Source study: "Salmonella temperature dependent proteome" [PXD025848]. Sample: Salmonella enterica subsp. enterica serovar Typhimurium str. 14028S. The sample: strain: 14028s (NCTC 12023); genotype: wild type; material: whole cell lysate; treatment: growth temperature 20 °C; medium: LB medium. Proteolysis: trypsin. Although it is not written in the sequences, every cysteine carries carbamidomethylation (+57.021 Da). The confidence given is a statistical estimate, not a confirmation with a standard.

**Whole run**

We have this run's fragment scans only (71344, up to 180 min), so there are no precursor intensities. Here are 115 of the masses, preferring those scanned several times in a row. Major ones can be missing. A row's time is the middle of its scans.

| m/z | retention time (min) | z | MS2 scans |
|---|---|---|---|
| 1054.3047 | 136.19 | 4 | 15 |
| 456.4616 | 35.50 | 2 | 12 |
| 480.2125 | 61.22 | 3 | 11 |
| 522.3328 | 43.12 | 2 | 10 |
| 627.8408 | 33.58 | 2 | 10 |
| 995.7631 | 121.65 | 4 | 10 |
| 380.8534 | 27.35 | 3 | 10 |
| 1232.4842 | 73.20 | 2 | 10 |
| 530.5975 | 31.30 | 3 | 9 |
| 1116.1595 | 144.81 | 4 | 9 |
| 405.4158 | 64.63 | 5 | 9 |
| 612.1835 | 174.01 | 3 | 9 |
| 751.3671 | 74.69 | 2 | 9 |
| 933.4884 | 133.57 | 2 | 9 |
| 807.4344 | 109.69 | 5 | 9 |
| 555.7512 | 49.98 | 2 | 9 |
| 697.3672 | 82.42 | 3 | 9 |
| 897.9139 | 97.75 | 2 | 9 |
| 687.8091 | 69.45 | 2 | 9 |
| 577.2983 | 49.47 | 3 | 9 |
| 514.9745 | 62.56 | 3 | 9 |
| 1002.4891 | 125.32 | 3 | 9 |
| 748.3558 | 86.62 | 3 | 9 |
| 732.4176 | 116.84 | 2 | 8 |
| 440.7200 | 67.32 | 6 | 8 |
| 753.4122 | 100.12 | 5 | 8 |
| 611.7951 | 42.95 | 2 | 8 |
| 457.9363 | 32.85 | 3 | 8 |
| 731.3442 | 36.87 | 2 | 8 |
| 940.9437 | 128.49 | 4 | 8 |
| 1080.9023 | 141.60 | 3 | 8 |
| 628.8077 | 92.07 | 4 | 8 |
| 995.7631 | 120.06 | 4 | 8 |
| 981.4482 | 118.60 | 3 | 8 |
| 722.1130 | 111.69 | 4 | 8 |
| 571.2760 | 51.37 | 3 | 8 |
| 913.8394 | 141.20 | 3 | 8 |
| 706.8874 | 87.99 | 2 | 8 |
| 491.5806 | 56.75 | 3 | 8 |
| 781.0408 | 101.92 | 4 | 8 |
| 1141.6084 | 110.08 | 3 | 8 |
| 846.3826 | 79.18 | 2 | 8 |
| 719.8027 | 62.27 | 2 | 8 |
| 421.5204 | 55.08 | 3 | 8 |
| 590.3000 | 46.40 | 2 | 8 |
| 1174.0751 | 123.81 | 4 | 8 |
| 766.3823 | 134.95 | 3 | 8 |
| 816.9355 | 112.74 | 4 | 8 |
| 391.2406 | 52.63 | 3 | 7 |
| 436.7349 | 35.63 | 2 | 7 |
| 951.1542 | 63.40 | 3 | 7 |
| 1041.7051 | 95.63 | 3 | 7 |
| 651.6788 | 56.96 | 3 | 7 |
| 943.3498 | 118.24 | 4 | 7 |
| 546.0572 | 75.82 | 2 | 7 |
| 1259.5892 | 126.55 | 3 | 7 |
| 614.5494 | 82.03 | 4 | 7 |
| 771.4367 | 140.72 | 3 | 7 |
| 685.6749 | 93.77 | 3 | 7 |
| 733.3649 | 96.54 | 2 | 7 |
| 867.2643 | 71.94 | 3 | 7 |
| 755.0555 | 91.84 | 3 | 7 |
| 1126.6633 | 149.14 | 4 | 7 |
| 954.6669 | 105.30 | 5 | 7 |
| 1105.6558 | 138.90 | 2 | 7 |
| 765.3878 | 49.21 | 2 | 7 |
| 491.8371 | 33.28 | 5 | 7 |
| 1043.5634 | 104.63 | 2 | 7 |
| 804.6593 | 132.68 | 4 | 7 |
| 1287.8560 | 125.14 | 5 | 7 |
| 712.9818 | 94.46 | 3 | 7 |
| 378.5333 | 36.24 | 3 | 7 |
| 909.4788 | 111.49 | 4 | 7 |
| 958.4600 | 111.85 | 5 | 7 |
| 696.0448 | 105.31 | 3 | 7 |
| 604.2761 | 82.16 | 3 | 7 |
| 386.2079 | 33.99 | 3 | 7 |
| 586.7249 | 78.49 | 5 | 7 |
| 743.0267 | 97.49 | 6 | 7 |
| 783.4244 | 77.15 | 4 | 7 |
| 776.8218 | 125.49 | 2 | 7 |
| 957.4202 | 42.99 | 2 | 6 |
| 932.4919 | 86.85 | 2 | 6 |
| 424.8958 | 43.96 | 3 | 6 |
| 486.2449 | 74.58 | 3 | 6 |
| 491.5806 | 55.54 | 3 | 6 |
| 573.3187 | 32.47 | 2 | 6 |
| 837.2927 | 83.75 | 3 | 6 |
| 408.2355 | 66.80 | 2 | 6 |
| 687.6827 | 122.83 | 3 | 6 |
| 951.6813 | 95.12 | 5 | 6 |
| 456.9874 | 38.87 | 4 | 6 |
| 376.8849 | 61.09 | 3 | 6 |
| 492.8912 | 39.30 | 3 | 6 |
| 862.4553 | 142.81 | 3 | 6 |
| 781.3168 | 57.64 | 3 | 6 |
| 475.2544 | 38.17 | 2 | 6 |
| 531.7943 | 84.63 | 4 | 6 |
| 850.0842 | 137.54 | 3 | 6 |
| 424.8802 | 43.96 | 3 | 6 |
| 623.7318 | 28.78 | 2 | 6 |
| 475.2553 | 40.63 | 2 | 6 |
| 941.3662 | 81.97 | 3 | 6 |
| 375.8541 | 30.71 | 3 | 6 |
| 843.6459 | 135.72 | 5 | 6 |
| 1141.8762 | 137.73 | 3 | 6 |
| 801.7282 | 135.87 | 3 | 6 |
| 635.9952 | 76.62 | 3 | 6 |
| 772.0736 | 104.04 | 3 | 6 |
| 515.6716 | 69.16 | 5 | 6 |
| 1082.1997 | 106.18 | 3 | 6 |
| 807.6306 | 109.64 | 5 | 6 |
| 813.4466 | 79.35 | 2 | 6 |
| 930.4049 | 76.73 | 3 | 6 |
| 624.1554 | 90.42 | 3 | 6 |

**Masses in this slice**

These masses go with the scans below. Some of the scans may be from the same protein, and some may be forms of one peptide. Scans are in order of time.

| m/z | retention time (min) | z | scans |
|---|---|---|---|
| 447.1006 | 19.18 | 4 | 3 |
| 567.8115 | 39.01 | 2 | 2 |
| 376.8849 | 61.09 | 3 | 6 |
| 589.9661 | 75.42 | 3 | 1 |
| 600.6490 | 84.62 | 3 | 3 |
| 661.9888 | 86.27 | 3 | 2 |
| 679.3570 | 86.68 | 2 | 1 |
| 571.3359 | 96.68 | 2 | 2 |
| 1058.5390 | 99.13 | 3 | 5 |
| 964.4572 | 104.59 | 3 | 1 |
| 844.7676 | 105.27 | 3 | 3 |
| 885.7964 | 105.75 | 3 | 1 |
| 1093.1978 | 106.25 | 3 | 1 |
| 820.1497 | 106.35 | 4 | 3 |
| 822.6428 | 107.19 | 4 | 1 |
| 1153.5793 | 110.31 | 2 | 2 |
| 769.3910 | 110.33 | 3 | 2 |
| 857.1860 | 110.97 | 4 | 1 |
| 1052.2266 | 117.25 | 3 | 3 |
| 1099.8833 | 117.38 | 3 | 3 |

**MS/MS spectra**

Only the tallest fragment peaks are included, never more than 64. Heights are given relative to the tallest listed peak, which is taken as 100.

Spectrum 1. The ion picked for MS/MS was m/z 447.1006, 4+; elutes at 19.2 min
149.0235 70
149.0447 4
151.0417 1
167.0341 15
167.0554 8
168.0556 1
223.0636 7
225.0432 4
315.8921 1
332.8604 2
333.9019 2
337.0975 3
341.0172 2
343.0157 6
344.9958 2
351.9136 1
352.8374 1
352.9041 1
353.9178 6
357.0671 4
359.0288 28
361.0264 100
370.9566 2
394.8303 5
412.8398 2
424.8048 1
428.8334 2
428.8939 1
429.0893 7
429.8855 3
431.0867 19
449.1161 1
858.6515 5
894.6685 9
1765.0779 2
Candidate: none found

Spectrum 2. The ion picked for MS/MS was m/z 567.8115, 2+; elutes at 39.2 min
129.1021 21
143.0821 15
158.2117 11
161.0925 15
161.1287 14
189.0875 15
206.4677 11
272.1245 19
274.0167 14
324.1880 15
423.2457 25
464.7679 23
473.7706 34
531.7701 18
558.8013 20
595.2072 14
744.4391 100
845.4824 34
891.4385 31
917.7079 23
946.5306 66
Candidate: no reliable match

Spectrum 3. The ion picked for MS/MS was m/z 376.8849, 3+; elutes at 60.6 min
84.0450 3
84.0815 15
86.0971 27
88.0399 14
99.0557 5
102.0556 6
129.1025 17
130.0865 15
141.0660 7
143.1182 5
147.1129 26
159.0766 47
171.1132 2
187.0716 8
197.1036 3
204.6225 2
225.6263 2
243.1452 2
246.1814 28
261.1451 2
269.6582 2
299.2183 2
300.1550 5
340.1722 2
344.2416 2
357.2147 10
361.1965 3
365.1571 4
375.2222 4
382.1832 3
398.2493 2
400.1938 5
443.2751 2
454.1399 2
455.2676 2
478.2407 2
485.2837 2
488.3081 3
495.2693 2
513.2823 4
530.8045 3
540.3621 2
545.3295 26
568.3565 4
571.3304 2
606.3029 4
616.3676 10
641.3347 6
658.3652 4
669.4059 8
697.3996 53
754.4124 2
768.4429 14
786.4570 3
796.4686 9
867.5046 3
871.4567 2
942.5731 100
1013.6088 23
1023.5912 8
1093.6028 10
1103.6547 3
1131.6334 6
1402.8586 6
Candidate: DAGRIAGLEVK
Confidence: almost certain, 99%
Also possible: none
Protein: Chaperone protein DnaK (dnaK, Q56073)
Peaks accounted for:
147.11 → y1
246.18 → y2
375.22 → y3
488.31 → y4
545.33 → y5
616.37 → y6
443.28 → y8²⁺
942.57 → y9
1013.61 → y10
187.07 → b2
400.19 → b4
513.28 → b5
641.33 → b7
129.10 → y1-H2O
130.09 → y1-NH3
357.21 → y3-H2O
382.18 → b4-H2O
495.27 → b5-H2O
88.04 → a1
159.08 → a2
485.28 → a5
143.12 → GL-CO internal
171.11 → GL internal
300.16 → GLE internal
398.25 → AGRI internal
84.05 → imm. E-H2O
84.08 → imm. K-NH3
86.10 → imm. L/I
102.06 → imm. E

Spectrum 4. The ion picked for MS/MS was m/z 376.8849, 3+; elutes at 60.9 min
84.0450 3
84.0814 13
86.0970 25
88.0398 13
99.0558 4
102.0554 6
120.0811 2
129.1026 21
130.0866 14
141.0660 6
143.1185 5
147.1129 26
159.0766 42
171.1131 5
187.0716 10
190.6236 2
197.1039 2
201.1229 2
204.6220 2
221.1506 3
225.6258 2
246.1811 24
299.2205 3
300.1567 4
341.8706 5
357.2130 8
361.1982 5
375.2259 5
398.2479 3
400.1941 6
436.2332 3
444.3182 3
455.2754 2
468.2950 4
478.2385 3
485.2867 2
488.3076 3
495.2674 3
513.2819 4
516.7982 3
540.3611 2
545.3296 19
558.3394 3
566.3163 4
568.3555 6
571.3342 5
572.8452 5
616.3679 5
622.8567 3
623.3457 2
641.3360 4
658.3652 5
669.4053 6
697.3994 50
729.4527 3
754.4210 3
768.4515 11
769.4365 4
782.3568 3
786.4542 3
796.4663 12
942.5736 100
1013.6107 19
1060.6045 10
Same precursor as scan 3 and at about the same time. Shared peaks include that scan's y1, y2, y3, y4, y5, y6, y9 and y10.
Candidate: DAGRIAGLEVK
Confidence: almost certain, 99%
Also possible: none
Protein: Chaperone protein DnaK (dnaK, Q56073)
Peaks accounted for:
147.11 → y1
246.18 → y2
375.23 → y3
488.31 → y4
545.33 → y5
616.37 → y6
729.45 → y7
942.57 → y9
1013.61 → y10
187.07 → b2
400.19 → b4
513.28 → b5
641.34 → b7
754.42 → b8
129.10 → y1-H2O
130.09 → y1-NH3
357.21 → y3-H2O
495.27 → b5-H2O
88.04 → a1
159.08 → a2
485.29 → a5
143.12 → GL-CO internal
171.11 → GL internal
300.16 → GLE internal
398.25 → AGRI internal
84.05 → imm. E-H2O
84.08 → imm. K-NH3
86.10 → imm. L/I
102.06 → imm. E

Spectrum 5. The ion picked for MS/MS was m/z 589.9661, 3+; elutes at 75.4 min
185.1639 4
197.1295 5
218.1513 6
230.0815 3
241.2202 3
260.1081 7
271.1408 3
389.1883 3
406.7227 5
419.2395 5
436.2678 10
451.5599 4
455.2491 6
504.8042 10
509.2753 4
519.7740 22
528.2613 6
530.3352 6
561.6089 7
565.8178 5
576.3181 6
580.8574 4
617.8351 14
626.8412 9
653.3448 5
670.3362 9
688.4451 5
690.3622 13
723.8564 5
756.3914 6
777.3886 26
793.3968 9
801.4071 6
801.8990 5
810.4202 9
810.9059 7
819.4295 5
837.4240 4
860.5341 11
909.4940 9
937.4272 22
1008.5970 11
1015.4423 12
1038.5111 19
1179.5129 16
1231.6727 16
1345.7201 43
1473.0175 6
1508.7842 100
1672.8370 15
Candidate: MQYNTLGNTDLRVSR
Confidence: highly likely, 90%
Also possible: none
Protein: Oxidoreductase (yajO, A0A0F6AXP6)
Peaks accounted for:
509.28 → y9²⁺
565.82 → y10²⁺
1231.67 → y11
1345.72 → y12
1508.78 → y13
260.11 → b2

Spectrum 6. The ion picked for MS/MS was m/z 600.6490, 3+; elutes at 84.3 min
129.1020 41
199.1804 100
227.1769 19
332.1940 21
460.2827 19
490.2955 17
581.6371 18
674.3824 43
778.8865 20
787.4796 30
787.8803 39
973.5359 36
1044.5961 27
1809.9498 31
Candidate: IIGADNGDAWLDVKGQK
Confidence: highly likely, 90%
Also possible: none
Protein: Chaperone protein DnaK (dnaK, Q56073)
Peaks accounted for:
332.19 → y3
460.28 → y4
674.38 → y6
787.48 → y7
973.54 → y8
1044.60 → y9
227.18 → b2
129.10 → y1-H2O
199.18 → a2

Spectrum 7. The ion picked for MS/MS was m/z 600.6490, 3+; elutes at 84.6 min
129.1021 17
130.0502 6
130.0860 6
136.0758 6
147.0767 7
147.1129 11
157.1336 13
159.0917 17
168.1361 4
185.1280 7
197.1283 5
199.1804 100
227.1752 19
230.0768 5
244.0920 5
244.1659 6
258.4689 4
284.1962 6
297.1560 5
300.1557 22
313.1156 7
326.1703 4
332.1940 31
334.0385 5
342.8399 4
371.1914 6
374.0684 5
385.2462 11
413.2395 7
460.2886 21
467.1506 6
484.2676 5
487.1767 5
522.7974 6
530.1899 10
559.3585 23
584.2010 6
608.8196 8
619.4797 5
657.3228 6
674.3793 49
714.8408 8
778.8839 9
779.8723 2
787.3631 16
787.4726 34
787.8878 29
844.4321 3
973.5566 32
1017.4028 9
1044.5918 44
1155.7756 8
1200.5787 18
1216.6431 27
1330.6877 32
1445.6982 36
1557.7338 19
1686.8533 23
The same precursor as scan 6 and at about the same time. Recurring here: that scan's b2, y3, y4, y6, y7, y8 and y9.
Candidate: IIGADNGDAWLDVKGQK
Confidence: almost certain, 99%
Also possible: none
Protein: Chaperone protein DnaK (dnaK, Q56073)
Peaks accounted for:
147.11 → y1
332.19 → y3
460.29 → y4
559.36 → y5
674.38 → y6
787.47 → y7
973.56 → y8
1044.59 → y9
522.80 → y9²⁺
1216.64 → y11
608.82 → y11²⁺
1330.69 → y12
1445.70 → y13
1686.85 → y16
227.18 → b2
284.20 → b3
129.10 → y1-H2O
130.09 → y1-NH3
657.32 → y12-NH3²⁺
714.84 → y13-NH3²⁺
778.88 → y15-NH3²⁺
199.18 → a2
230.08 → DN internal
244.09 → GAD internal
159.09 → imm. W

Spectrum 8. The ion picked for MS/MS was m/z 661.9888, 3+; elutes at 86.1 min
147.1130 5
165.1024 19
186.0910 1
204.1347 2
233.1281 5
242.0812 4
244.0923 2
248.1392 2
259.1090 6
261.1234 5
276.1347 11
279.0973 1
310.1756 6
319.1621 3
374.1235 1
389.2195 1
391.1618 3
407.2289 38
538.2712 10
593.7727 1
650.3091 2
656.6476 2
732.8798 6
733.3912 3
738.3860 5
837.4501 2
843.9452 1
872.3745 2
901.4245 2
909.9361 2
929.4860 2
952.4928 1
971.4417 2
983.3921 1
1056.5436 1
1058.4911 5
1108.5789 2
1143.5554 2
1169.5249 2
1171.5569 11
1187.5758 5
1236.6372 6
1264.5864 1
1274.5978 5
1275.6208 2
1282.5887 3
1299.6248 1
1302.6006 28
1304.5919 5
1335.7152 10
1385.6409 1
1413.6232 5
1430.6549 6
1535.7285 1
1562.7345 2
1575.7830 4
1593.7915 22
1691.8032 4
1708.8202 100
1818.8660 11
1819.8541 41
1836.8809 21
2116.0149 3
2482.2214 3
Candidate: FQDEEVQRDVSIMPYK
Confidence: almost certain, 99%
Also possible: none
Protein: Chaperone protein DnaK (dnaK, Q56073)
Peaks accounted for:
147.11 → y1
310.18 → y2
407.23 → y3
538.27 → y4
738.39 → y6
837.45 → y7
1108.58 → y9
1236.64 → y10
1335.72 → y11
732.88 → y12²⁺
1593.79 → y13
1708.82 → y14
1836.88 → y15
276.13 → b2
391.16 → b3
389.22 → y3-H2O
261.12 → y4-NH3²⁺
1575.78 → y13-H2O
1691.80 → y14-NH3
1818.87 → y15-H2O
909.94 → y15-H2O²⁺
259.11 → b2-NH3
248.14 → a2
244.09 → QD internal

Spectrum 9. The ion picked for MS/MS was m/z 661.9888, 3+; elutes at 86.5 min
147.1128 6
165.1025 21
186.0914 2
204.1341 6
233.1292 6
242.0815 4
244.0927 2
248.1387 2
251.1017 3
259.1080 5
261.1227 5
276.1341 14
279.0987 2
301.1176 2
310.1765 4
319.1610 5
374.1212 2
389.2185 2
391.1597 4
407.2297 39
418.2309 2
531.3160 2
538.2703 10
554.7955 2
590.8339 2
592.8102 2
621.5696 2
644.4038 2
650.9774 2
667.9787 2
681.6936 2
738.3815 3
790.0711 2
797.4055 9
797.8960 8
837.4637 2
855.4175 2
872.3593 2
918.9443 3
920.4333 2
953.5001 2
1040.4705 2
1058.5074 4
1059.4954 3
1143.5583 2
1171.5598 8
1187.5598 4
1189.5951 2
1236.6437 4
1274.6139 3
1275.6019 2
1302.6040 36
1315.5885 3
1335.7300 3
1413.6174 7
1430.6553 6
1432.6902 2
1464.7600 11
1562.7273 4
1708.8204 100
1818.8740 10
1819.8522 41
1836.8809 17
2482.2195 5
Same precursor as scan 8 and at about the same time. Recurring here: that scan's y2, y3, y4, y6, y7, y10, y14 and y15.
Candidate: FQDEEVQRDVSIMPYK
Confidence: almost certain, 99%
Also possible: none
Protein: Chaperone protein DnaK (dnaK, Q56073)
Peaks accounted for:
147.11 → y1
310.18 → y2
407.23 → y3
538.27 → y4
738.38 → y6
837.46 → y7
554.80 → y9²⁺
1236.64 → y10
1464.76 → y12
797.41 → y13²⁺
1708.82 → y14
1836.88 → y15
918.94 → y15²⁺
276.13 → b2
391.16 → b3
389.22 → y3-H2O
261.12 → y4-NH3²⁺
1818.87 → y15-H2O
259.11 → b2-NH3
1315.59 → b11-H2O
1819.85 → b15-H2O
248.14 → a2
244.09 → QD internal
374.12 → DEE internal

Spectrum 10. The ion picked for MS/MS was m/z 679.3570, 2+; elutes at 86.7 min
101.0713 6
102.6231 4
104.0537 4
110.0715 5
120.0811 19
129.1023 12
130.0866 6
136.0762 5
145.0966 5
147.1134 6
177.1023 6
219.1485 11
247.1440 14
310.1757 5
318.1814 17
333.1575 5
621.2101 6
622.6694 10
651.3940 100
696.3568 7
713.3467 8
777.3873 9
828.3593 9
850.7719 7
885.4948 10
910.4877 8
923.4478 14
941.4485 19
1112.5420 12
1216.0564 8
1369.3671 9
Candidate: VFAVIDASGTYSK
Confidence: almost certain, 99%
Also possible: none
Protein: Inner membrane protein (slsA, A0A0F6B8R5)
Peaks accounted for:
147.11 → y1
713.35 → y7
941.45 → y9
247.14 → b2
318.18 → b3
129.10 → y1-H2O
130.09 → y1-NH3
923.45 → y9-H2O
219.15 → a2
120.08 → imm. F
136.08 → imm. Y

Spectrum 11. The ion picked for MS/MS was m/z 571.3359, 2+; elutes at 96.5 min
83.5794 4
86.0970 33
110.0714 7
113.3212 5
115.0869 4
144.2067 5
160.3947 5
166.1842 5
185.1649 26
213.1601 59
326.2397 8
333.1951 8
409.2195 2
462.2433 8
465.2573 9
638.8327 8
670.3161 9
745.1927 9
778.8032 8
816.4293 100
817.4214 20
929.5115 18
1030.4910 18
Candidate: VLLPGTVEWK
Confidence: highly likely, 90%
Also possible: none
Protein: Pyrimidine/purine nucleoside phosphorylase (ppnP, Q8ZRE7)
Peaks accounted for:
333.20 → y2
462.24 → y3
816.43 → y7
929.51 → y8
465.26 → y8²⁺
213.16 → b2
326.24 → b3
185.16 → a2
86.10 → imm. L/I

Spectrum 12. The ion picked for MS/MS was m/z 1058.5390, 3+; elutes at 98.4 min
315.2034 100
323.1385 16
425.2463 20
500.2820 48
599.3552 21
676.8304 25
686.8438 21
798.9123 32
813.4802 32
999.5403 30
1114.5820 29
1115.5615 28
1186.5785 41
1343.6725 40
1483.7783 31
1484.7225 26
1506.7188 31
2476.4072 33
Candidate: VLENAEGDRTTPSIIAYTQDGETLVGQPAK
Confidence: highly likely, 90%
Also possible: none
Protein: Chaperone protein DnaK (dnaK, Q56073)
Peaks accounted for:
315.20 → y3
500.28 → y5
599.36 → y6
813.48 → y8
999.54 → y10
1114.58 → y11
1343.67 → y13
1506.72 → y14
1186.58 → b11
798.91 → b15²⁺
425.25 → y4-H2O
676.83 → b13-H2O²⁺

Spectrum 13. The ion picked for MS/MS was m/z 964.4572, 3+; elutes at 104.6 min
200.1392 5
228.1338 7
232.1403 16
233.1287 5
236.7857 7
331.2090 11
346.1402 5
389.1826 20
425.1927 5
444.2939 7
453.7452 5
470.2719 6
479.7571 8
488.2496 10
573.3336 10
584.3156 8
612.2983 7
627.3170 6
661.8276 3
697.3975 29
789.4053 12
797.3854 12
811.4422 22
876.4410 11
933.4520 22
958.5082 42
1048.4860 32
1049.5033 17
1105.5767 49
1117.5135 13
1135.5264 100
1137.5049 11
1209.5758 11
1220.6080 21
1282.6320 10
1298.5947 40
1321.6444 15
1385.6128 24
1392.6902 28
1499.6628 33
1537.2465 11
Candidate: RALEGGINFFDTANSYSDGSSEEIVGR
Confidence: almost certain, 99%
Also possible: none
Protein: Oxidoreductase (yajO, A0A0F6AXP6)
Peaks accounted for:
232.14 → y2
331.21 → y3
444.29 → y4
573.33 → y5
789.41 → y7
876.44 → y8
933.45 → y9
1048.49 → y10
1135.53 → y11
1298.59 → y12
1385.61 → y13
1499.66 → y14
470.27 → b4
584.32 → b6
697.40 → b7
811.44 → b8
958.51 → b9
479.76 → b9²⁺
1105.58 → b10
1220.61 → b11
1321.64 → b12
1392.69 → b13
797.39 → b15²⁺
1117.51 → y11-H2O
200.14 → IN-CO internal
228.13 → IN internal

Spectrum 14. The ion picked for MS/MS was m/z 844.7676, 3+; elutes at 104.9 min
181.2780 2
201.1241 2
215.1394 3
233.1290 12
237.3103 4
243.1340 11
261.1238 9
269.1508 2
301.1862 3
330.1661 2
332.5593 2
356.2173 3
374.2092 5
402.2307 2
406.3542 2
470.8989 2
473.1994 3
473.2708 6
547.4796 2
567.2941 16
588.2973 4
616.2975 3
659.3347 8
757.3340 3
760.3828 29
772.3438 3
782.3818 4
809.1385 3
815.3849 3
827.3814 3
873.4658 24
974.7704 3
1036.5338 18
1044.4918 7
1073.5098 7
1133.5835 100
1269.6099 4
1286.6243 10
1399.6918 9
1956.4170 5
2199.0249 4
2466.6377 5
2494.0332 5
Candidate: IELSSAQQTDVNLPYITADATGPK
Confidence: almost certain, 99%
Also possible: none
Protein: Chaperone protein DnaK (dnaK, Q56073)
Peaks accounted for:
301.19 → y3
402.23 → y4
473.27 → y5
588.30 → y6
659.33 → y7
760.38 → y8
873.47 → y9
1036.53 → y10
1133.58 → y11
567.29 → y11²⁺
243.13 → b2
356.22 → b3
1073.51 → b10
1286.62 → b12
1399.69 → b13
215.14 → a2
201.12 → LS internal
233.13 → PY-CO internal
261.12 → PY internal
330.17 → ELS internal
374.21 → LPY internal
473.20 → QQTD internal

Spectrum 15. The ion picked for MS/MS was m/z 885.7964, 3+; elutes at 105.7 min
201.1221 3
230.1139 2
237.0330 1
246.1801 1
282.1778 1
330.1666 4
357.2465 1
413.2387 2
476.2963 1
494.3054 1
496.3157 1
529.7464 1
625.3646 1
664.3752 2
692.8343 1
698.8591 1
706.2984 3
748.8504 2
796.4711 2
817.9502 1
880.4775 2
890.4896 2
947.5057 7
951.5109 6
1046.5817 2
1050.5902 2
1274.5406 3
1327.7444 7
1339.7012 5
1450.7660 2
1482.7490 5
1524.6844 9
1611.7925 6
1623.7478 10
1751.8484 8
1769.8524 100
Candidate: IGIESCLTSNIQTSTVASLADHPLK
Confidence: highly likely, 90%
Also possible: none
Protein: Adenosine deaminase (add, Q8ZPL9)
Peaks accounted for:
357.25 → y3
494.31 → y4
880.48 → y8
951.51 → y9
1050.59 → y10
1339.70 → y13
413.24 → b4
476.30 → y4-H2O
1450.77 → y14-NH3
Likely co-fragmented peptide: SLELPAIVGTGSVTAQVK (2+), giving b2 201.12, y2 246.18, y9 890.49, y10 947.51, y11 1046.58, y14 1327.74

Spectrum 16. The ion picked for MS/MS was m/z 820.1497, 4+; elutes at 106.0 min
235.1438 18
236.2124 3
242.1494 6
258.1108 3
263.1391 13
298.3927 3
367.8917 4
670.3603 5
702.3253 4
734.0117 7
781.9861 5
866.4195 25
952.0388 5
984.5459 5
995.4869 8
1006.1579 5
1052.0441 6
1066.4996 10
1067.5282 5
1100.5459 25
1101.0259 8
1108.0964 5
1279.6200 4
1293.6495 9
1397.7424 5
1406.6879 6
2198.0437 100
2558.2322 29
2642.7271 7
Candidate: VYTAGEVFNVPGHSEFHLQVAEPASYLCR
Confidence: highly likely, 90%
Also possible: none
Protein: Pyrimidine/purine nucleoside phosphorylase (ppnP, Q8ZRE7)
Peaks accounted for:
866.42 → y7
1066.50 → y9
2198.04 → y19
2558.23 → y22
1279.62 → y22²⁺
263.14 → b2
235.14 → a2
242.15 → LQ internal
258.11 → AGE internal

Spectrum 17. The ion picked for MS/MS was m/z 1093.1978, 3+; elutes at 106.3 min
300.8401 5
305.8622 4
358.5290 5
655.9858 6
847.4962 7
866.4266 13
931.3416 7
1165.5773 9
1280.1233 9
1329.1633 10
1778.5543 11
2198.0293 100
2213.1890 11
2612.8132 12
Candidate: VYTAGEVFNVPGHSEFHLQVAEPASYLCR
Confidence: about even, 60%
Also possible: none
Protein: Pyrimidine/purine nucleoside phosphorylase (ppnP, Q8ZRE7), if the peptide is right
Peaks accounted for:
866.43 → y7
1165.58 → y10
2198.03 → y19
1329.16 → y23²⁺

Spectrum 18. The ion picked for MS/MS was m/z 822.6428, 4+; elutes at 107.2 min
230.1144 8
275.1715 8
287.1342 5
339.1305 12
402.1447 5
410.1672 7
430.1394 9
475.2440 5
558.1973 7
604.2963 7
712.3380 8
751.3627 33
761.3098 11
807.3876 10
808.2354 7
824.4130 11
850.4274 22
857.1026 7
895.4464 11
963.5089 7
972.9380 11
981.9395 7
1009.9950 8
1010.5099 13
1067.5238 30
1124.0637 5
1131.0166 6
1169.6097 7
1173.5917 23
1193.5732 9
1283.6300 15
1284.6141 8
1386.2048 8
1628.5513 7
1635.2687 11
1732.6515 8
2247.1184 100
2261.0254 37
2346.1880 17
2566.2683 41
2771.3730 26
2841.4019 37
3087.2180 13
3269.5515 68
Candidate: QTGCAGFGYVLDTVREPDKDDLVFEAEGAK
Confidence: almost certain, 99%
Also possible: none
Protein: Iron-sulfur cluster assembly scaffold protein (sufA, A0A0F6B0W3)
Peaks accounted for:
275.17 → y3
475.24 → y5
604.30 → y6
751.36 → y7
850.43 → y8
963.51 → y9
1193.57 → y11
1010.00 → y18²⁺
1067.52 → y19²⁺
2247.12 → y20
1124.06 → y20²⁺
2346.19 → y21
1173.59 → y21²⁺
2566.27 → y23
1283.63 → y23²⁺
2841.40 → y26
230.11 → b2
287.13 → b3
430.14 → b4-NH3
558.20 → b6-NH3
761.31 → b8-H2O

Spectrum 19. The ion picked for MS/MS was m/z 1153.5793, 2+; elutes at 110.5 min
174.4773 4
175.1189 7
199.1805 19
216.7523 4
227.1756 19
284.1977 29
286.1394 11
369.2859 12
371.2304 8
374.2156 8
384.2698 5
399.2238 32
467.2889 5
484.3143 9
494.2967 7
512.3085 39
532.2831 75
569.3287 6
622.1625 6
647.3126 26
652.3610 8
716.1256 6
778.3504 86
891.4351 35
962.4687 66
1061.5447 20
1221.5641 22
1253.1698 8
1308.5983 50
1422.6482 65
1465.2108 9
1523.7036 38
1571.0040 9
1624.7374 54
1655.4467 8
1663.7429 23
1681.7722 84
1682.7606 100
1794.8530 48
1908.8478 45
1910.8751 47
Candidate: IIGIDLGTTNSCVAIMDGTQAR
Confidence: almost certain, 98%
Also possible: none
Protein: Chaperone protein DnaK (dnaK, Q56073)
Peaks accounted for:
175.12 → y1
374.22 → y3
532.28 → y5
647.31 → y6
778.35 → y7
891.44 → y8
962.47 → y9
1061.54 → y10
1221.56 → y11
1308.60 → y12
1422.65 → y13
1523.70 → y14
1624.74 → y15
1681.77 → y16
1794.85 → y17
227.18 → b2
284.20 → b3
512.31 → b5
1663.74 → y16-H2O
494.30 → b5-H2O
199.18 → a2
484.31 → a5
286.14 → GID internal
399.22 → IGID internal

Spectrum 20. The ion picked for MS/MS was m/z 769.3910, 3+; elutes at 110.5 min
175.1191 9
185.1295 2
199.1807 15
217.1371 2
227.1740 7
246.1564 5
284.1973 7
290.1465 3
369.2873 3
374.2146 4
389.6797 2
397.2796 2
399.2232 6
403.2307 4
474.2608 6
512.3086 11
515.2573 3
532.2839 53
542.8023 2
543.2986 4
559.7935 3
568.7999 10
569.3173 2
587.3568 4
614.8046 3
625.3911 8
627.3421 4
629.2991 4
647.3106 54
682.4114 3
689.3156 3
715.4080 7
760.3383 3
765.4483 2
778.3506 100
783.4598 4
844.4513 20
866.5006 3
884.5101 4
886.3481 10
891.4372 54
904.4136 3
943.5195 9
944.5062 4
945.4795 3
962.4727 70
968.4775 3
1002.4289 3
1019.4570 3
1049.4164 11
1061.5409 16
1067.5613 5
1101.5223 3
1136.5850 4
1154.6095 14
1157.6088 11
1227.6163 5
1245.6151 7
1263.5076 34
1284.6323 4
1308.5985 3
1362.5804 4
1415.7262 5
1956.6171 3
Same neutral mass as scan 19, in a different charge state and at about the same time. Shared peaks include scan 19's y3, y5, y6, y7, y8, y9, y10 and y12.
Candidate: IIGIDLGTTNSCVAIMDGTQAR
Confidence: almost certain, 99%
Also possible: none
Protein: Chaperone protein DnaK (dnaK, Q56073)
Peaks accounted for:
175.12 → y1
246.16 → y2
374.21 → y3
532.28 → y5
647.31 → y6
778.35 → y7
389.68 → y7²⁺
891.44 → y8
962.47 → y9
1061.54 → y10
1308.60 → y12
227.17 → b2
284.20 → b3
397.28 → b4
512.31 → b5
625.39 → b6
682.41 → b7
783.46 → b8
884.51 → b9
1245.62 → b12
1415.73 → b14
515.26 → y5-NH3
629.30 → y6-H2O
760.34 → y7-H2O
765.45 → b8-H2O
866.50 → b9-H2O
199.18 → a2
369.29 → a4
185.13 → AI internal
399.22 → IGID internal
Likely co-fragmented peptide: RYYGGCEYVDVVEQLAIDR (3+), giving y2 290.15, y3 403.23, y6 715.41, y7 844.45, b7 886.35, y8 943.52, b8 1049.42, y10 1157.61, b10 1263.51, b11 1362.58

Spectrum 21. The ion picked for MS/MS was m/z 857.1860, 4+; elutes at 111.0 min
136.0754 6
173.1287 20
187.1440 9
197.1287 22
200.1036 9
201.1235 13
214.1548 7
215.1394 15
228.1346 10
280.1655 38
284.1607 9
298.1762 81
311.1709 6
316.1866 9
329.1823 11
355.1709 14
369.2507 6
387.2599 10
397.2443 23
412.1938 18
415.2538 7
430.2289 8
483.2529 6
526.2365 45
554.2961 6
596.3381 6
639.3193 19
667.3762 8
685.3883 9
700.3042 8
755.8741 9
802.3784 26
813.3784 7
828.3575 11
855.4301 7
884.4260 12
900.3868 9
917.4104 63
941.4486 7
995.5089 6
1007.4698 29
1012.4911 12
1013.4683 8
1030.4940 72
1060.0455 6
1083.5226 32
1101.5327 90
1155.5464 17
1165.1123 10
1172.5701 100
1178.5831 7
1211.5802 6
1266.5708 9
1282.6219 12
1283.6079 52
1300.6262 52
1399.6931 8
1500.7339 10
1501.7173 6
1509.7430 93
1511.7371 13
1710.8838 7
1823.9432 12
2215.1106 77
Candidate: KTAEDYLGEPVTEAVITVPAYFNDAQRQATK
Confidence: about even, 60%
Also possible: none
Protein: Chaperone protein DnaK (dnaK, Q56073), if the peptide is right
Peaks accounted for:
1178.58 → y10
1509.74 → y13
855.43 → y15²⁺
430.23 → b4
1007.47 → b9
284.16 → b3-NH3
136.08 → imm. Y
Likely co-fragmented peptide: ITTVQAAIDYINGHQA (2+), giving b2 215.14, b3 316.19, y3 355.17, y4 412.19, b4 415.25, y5 526.24, y6 639.32, b7 685.39, y7 802.38, y8 917.41, y9 1030.49, y10 1101.53, y11 1172.57, y12 1300.63, y13 1399.69, y14 1500.73

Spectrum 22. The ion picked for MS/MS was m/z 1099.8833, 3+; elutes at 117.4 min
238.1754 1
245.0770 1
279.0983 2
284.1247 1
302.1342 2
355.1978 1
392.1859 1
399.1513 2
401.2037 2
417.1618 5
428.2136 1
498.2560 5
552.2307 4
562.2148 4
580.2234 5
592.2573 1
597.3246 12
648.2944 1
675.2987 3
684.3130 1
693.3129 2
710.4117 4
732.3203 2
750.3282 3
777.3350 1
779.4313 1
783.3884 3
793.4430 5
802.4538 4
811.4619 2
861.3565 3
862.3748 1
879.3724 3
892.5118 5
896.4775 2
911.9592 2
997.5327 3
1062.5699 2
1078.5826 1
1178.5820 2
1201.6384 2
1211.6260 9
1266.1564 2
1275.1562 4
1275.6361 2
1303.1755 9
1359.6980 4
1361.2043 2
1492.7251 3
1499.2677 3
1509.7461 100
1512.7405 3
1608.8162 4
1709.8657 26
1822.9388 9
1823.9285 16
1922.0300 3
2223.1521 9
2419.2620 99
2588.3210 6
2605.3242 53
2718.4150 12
Candidate: TAEDYLGEPVTEAVITVPAYFNDAQRQATK
Confidence: highly likely, 90%
Also possible: none
Protein: Chaperone protein DnaK (dnaK, Q56073)
Peaks accounted for:
802.45 → y7
1178.58 → y10
1509.75 → y13
1608.82 → y14
1709.87 → y15
1822.94 → y16
1922.03 → y17
2223.15 → y20
2419.26 → y22
2605.32 → y24
1303.18 → y24²⁺
2718.42 → y25
1359.70 → y25²⁺
302.13 → b3
417.16 → b4
580.22 → b5
693.31 → b6
750.33 → b7
879.37 → b8
1492.73 → y13-NH3
1201.64 → y22-NH3²⁺
1266.16 → y23-NH3²⁺
2588.32 → y24-NH3
284.12 → b3-H2O
399.15 → b4-H2O
562.21 → b5-H2O
675.30 → b6-H2O
732.32 → b7-H2O
861.36 → b8-H2O
552.23 → a5
245.08 → ED internal
279.10 → DY internal
401.20 → VTEA internal
498.26 → PVTEA internal
597.32 → PVTEAV internal
1823.93 → y16 M+1

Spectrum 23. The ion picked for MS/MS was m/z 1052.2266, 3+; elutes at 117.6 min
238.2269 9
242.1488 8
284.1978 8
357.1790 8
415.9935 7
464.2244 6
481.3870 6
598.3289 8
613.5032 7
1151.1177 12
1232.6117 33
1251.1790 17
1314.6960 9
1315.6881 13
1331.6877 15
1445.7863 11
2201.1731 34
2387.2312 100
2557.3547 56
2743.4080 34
Candidate: VALQDAGLSVSDINDVILVGGQTRMPMVQK
Confidence: highly likely, 90%
Also possible: none
Protein: Chaperone protein DnaK (dnaK, Q56073)
Peaks accounted for:
1232.61 → y11
1331.69 → y12
2201.17 → y20
2387.23 → y22
2557.35 → y24
1314.70 → y25²⁺
2743.41 → y26
284.20 → b3
598.33 → b6
242.15 → LQ internal
357.18 → LQD internal

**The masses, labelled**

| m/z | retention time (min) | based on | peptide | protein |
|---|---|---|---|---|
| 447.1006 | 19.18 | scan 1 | unknown | - |
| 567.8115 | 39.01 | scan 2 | unknown | - |
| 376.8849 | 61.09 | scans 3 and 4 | DAGRIAGLEVK | dnaK |
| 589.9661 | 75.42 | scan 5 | MQYNTLGNTDLRVSR | yajO |
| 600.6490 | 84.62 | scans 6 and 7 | IIGADNGDAWLDVKGQK | dnaK |
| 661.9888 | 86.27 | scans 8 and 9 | FQDEEVQRDVSIMPYK | dnaK |
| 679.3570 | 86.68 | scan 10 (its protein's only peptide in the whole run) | VFAVIDASGTYSK | slsA (rests on one peptide) |
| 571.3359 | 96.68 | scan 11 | VLLPGTVEWK | ppnP |
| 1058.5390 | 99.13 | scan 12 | VLENAEGDRTTPSIIAYTQDGETLVGQPAK | dnaK |
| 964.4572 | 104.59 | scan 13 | RALEGGINFFDTANSYSDGSSEEIVGR | yajO |
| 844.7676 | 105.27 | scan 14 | IELSSAQQTDVNLPYITADATGPK | dnaK |
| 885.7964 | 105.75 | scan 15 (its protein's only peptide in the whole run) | IGIESCLTSNIQTSTVASLADHPLK | add (rests on one peptide) |
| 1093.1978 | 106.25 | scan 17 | VYTAGEVFNVPGHSEFHLQVAEPASYLCR (uncertain) | ppnP, if the peptide is right |
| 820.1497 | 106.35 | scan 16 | VYTAGEVFNVPGHSEFHLQVAEPASYLCR | ppnP |
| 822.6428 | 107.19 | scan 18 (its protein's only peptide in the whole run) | QTGCAGFGYVLDTVREPDKDDLVFEAEGAK | sufA (rests on one peptide) |
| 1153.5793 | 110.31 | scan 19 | IIGIDLGTTNSCVAIMDGTQAR | dnaK |
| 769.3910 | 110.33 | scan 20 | IIGIDLGTTNSCVAIMDGTQAR | dnaK |
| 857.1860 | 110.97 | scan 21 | KTAEDYLGEPVTEAVITVPAYFNDAQRQATK (uncertain) | dnaK, if the peptide is right |
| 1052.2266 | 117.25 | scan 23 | VALQDAGLSVSDINDVILVGGQTRMPMVQK | dnaK |
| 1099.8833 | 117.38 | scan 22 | TAEDYLGEPVTEAVITVPAYFNDAQRQATK | dnaK |

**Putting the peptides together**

- Scans 3, 4, 6, 7, 8, 9, 12, 14, 19, 20, 22 and 23: 8 peptides of Chaperone protein DnaK (dnaK, Q56073). These scans cover residues 4-55, 77-109, 126-166, 271-294 and 322-351 of its 638 residues. Scan 21 may belong here too.
- Scans 5 and 13: 2 peptides of Oxidoreductase (yajO, A0A0F6AXP6). These scans cover residues 1-15 and 46-72 of its 324 residues.
- Scans 11 and 16: 2 peptides of Pyrimidine/purine nucleoside phosphorylase (ppnP, Q8ZRE7). These scans cover residues 54-92 of its 94 residues. Scan 17 may belong here too.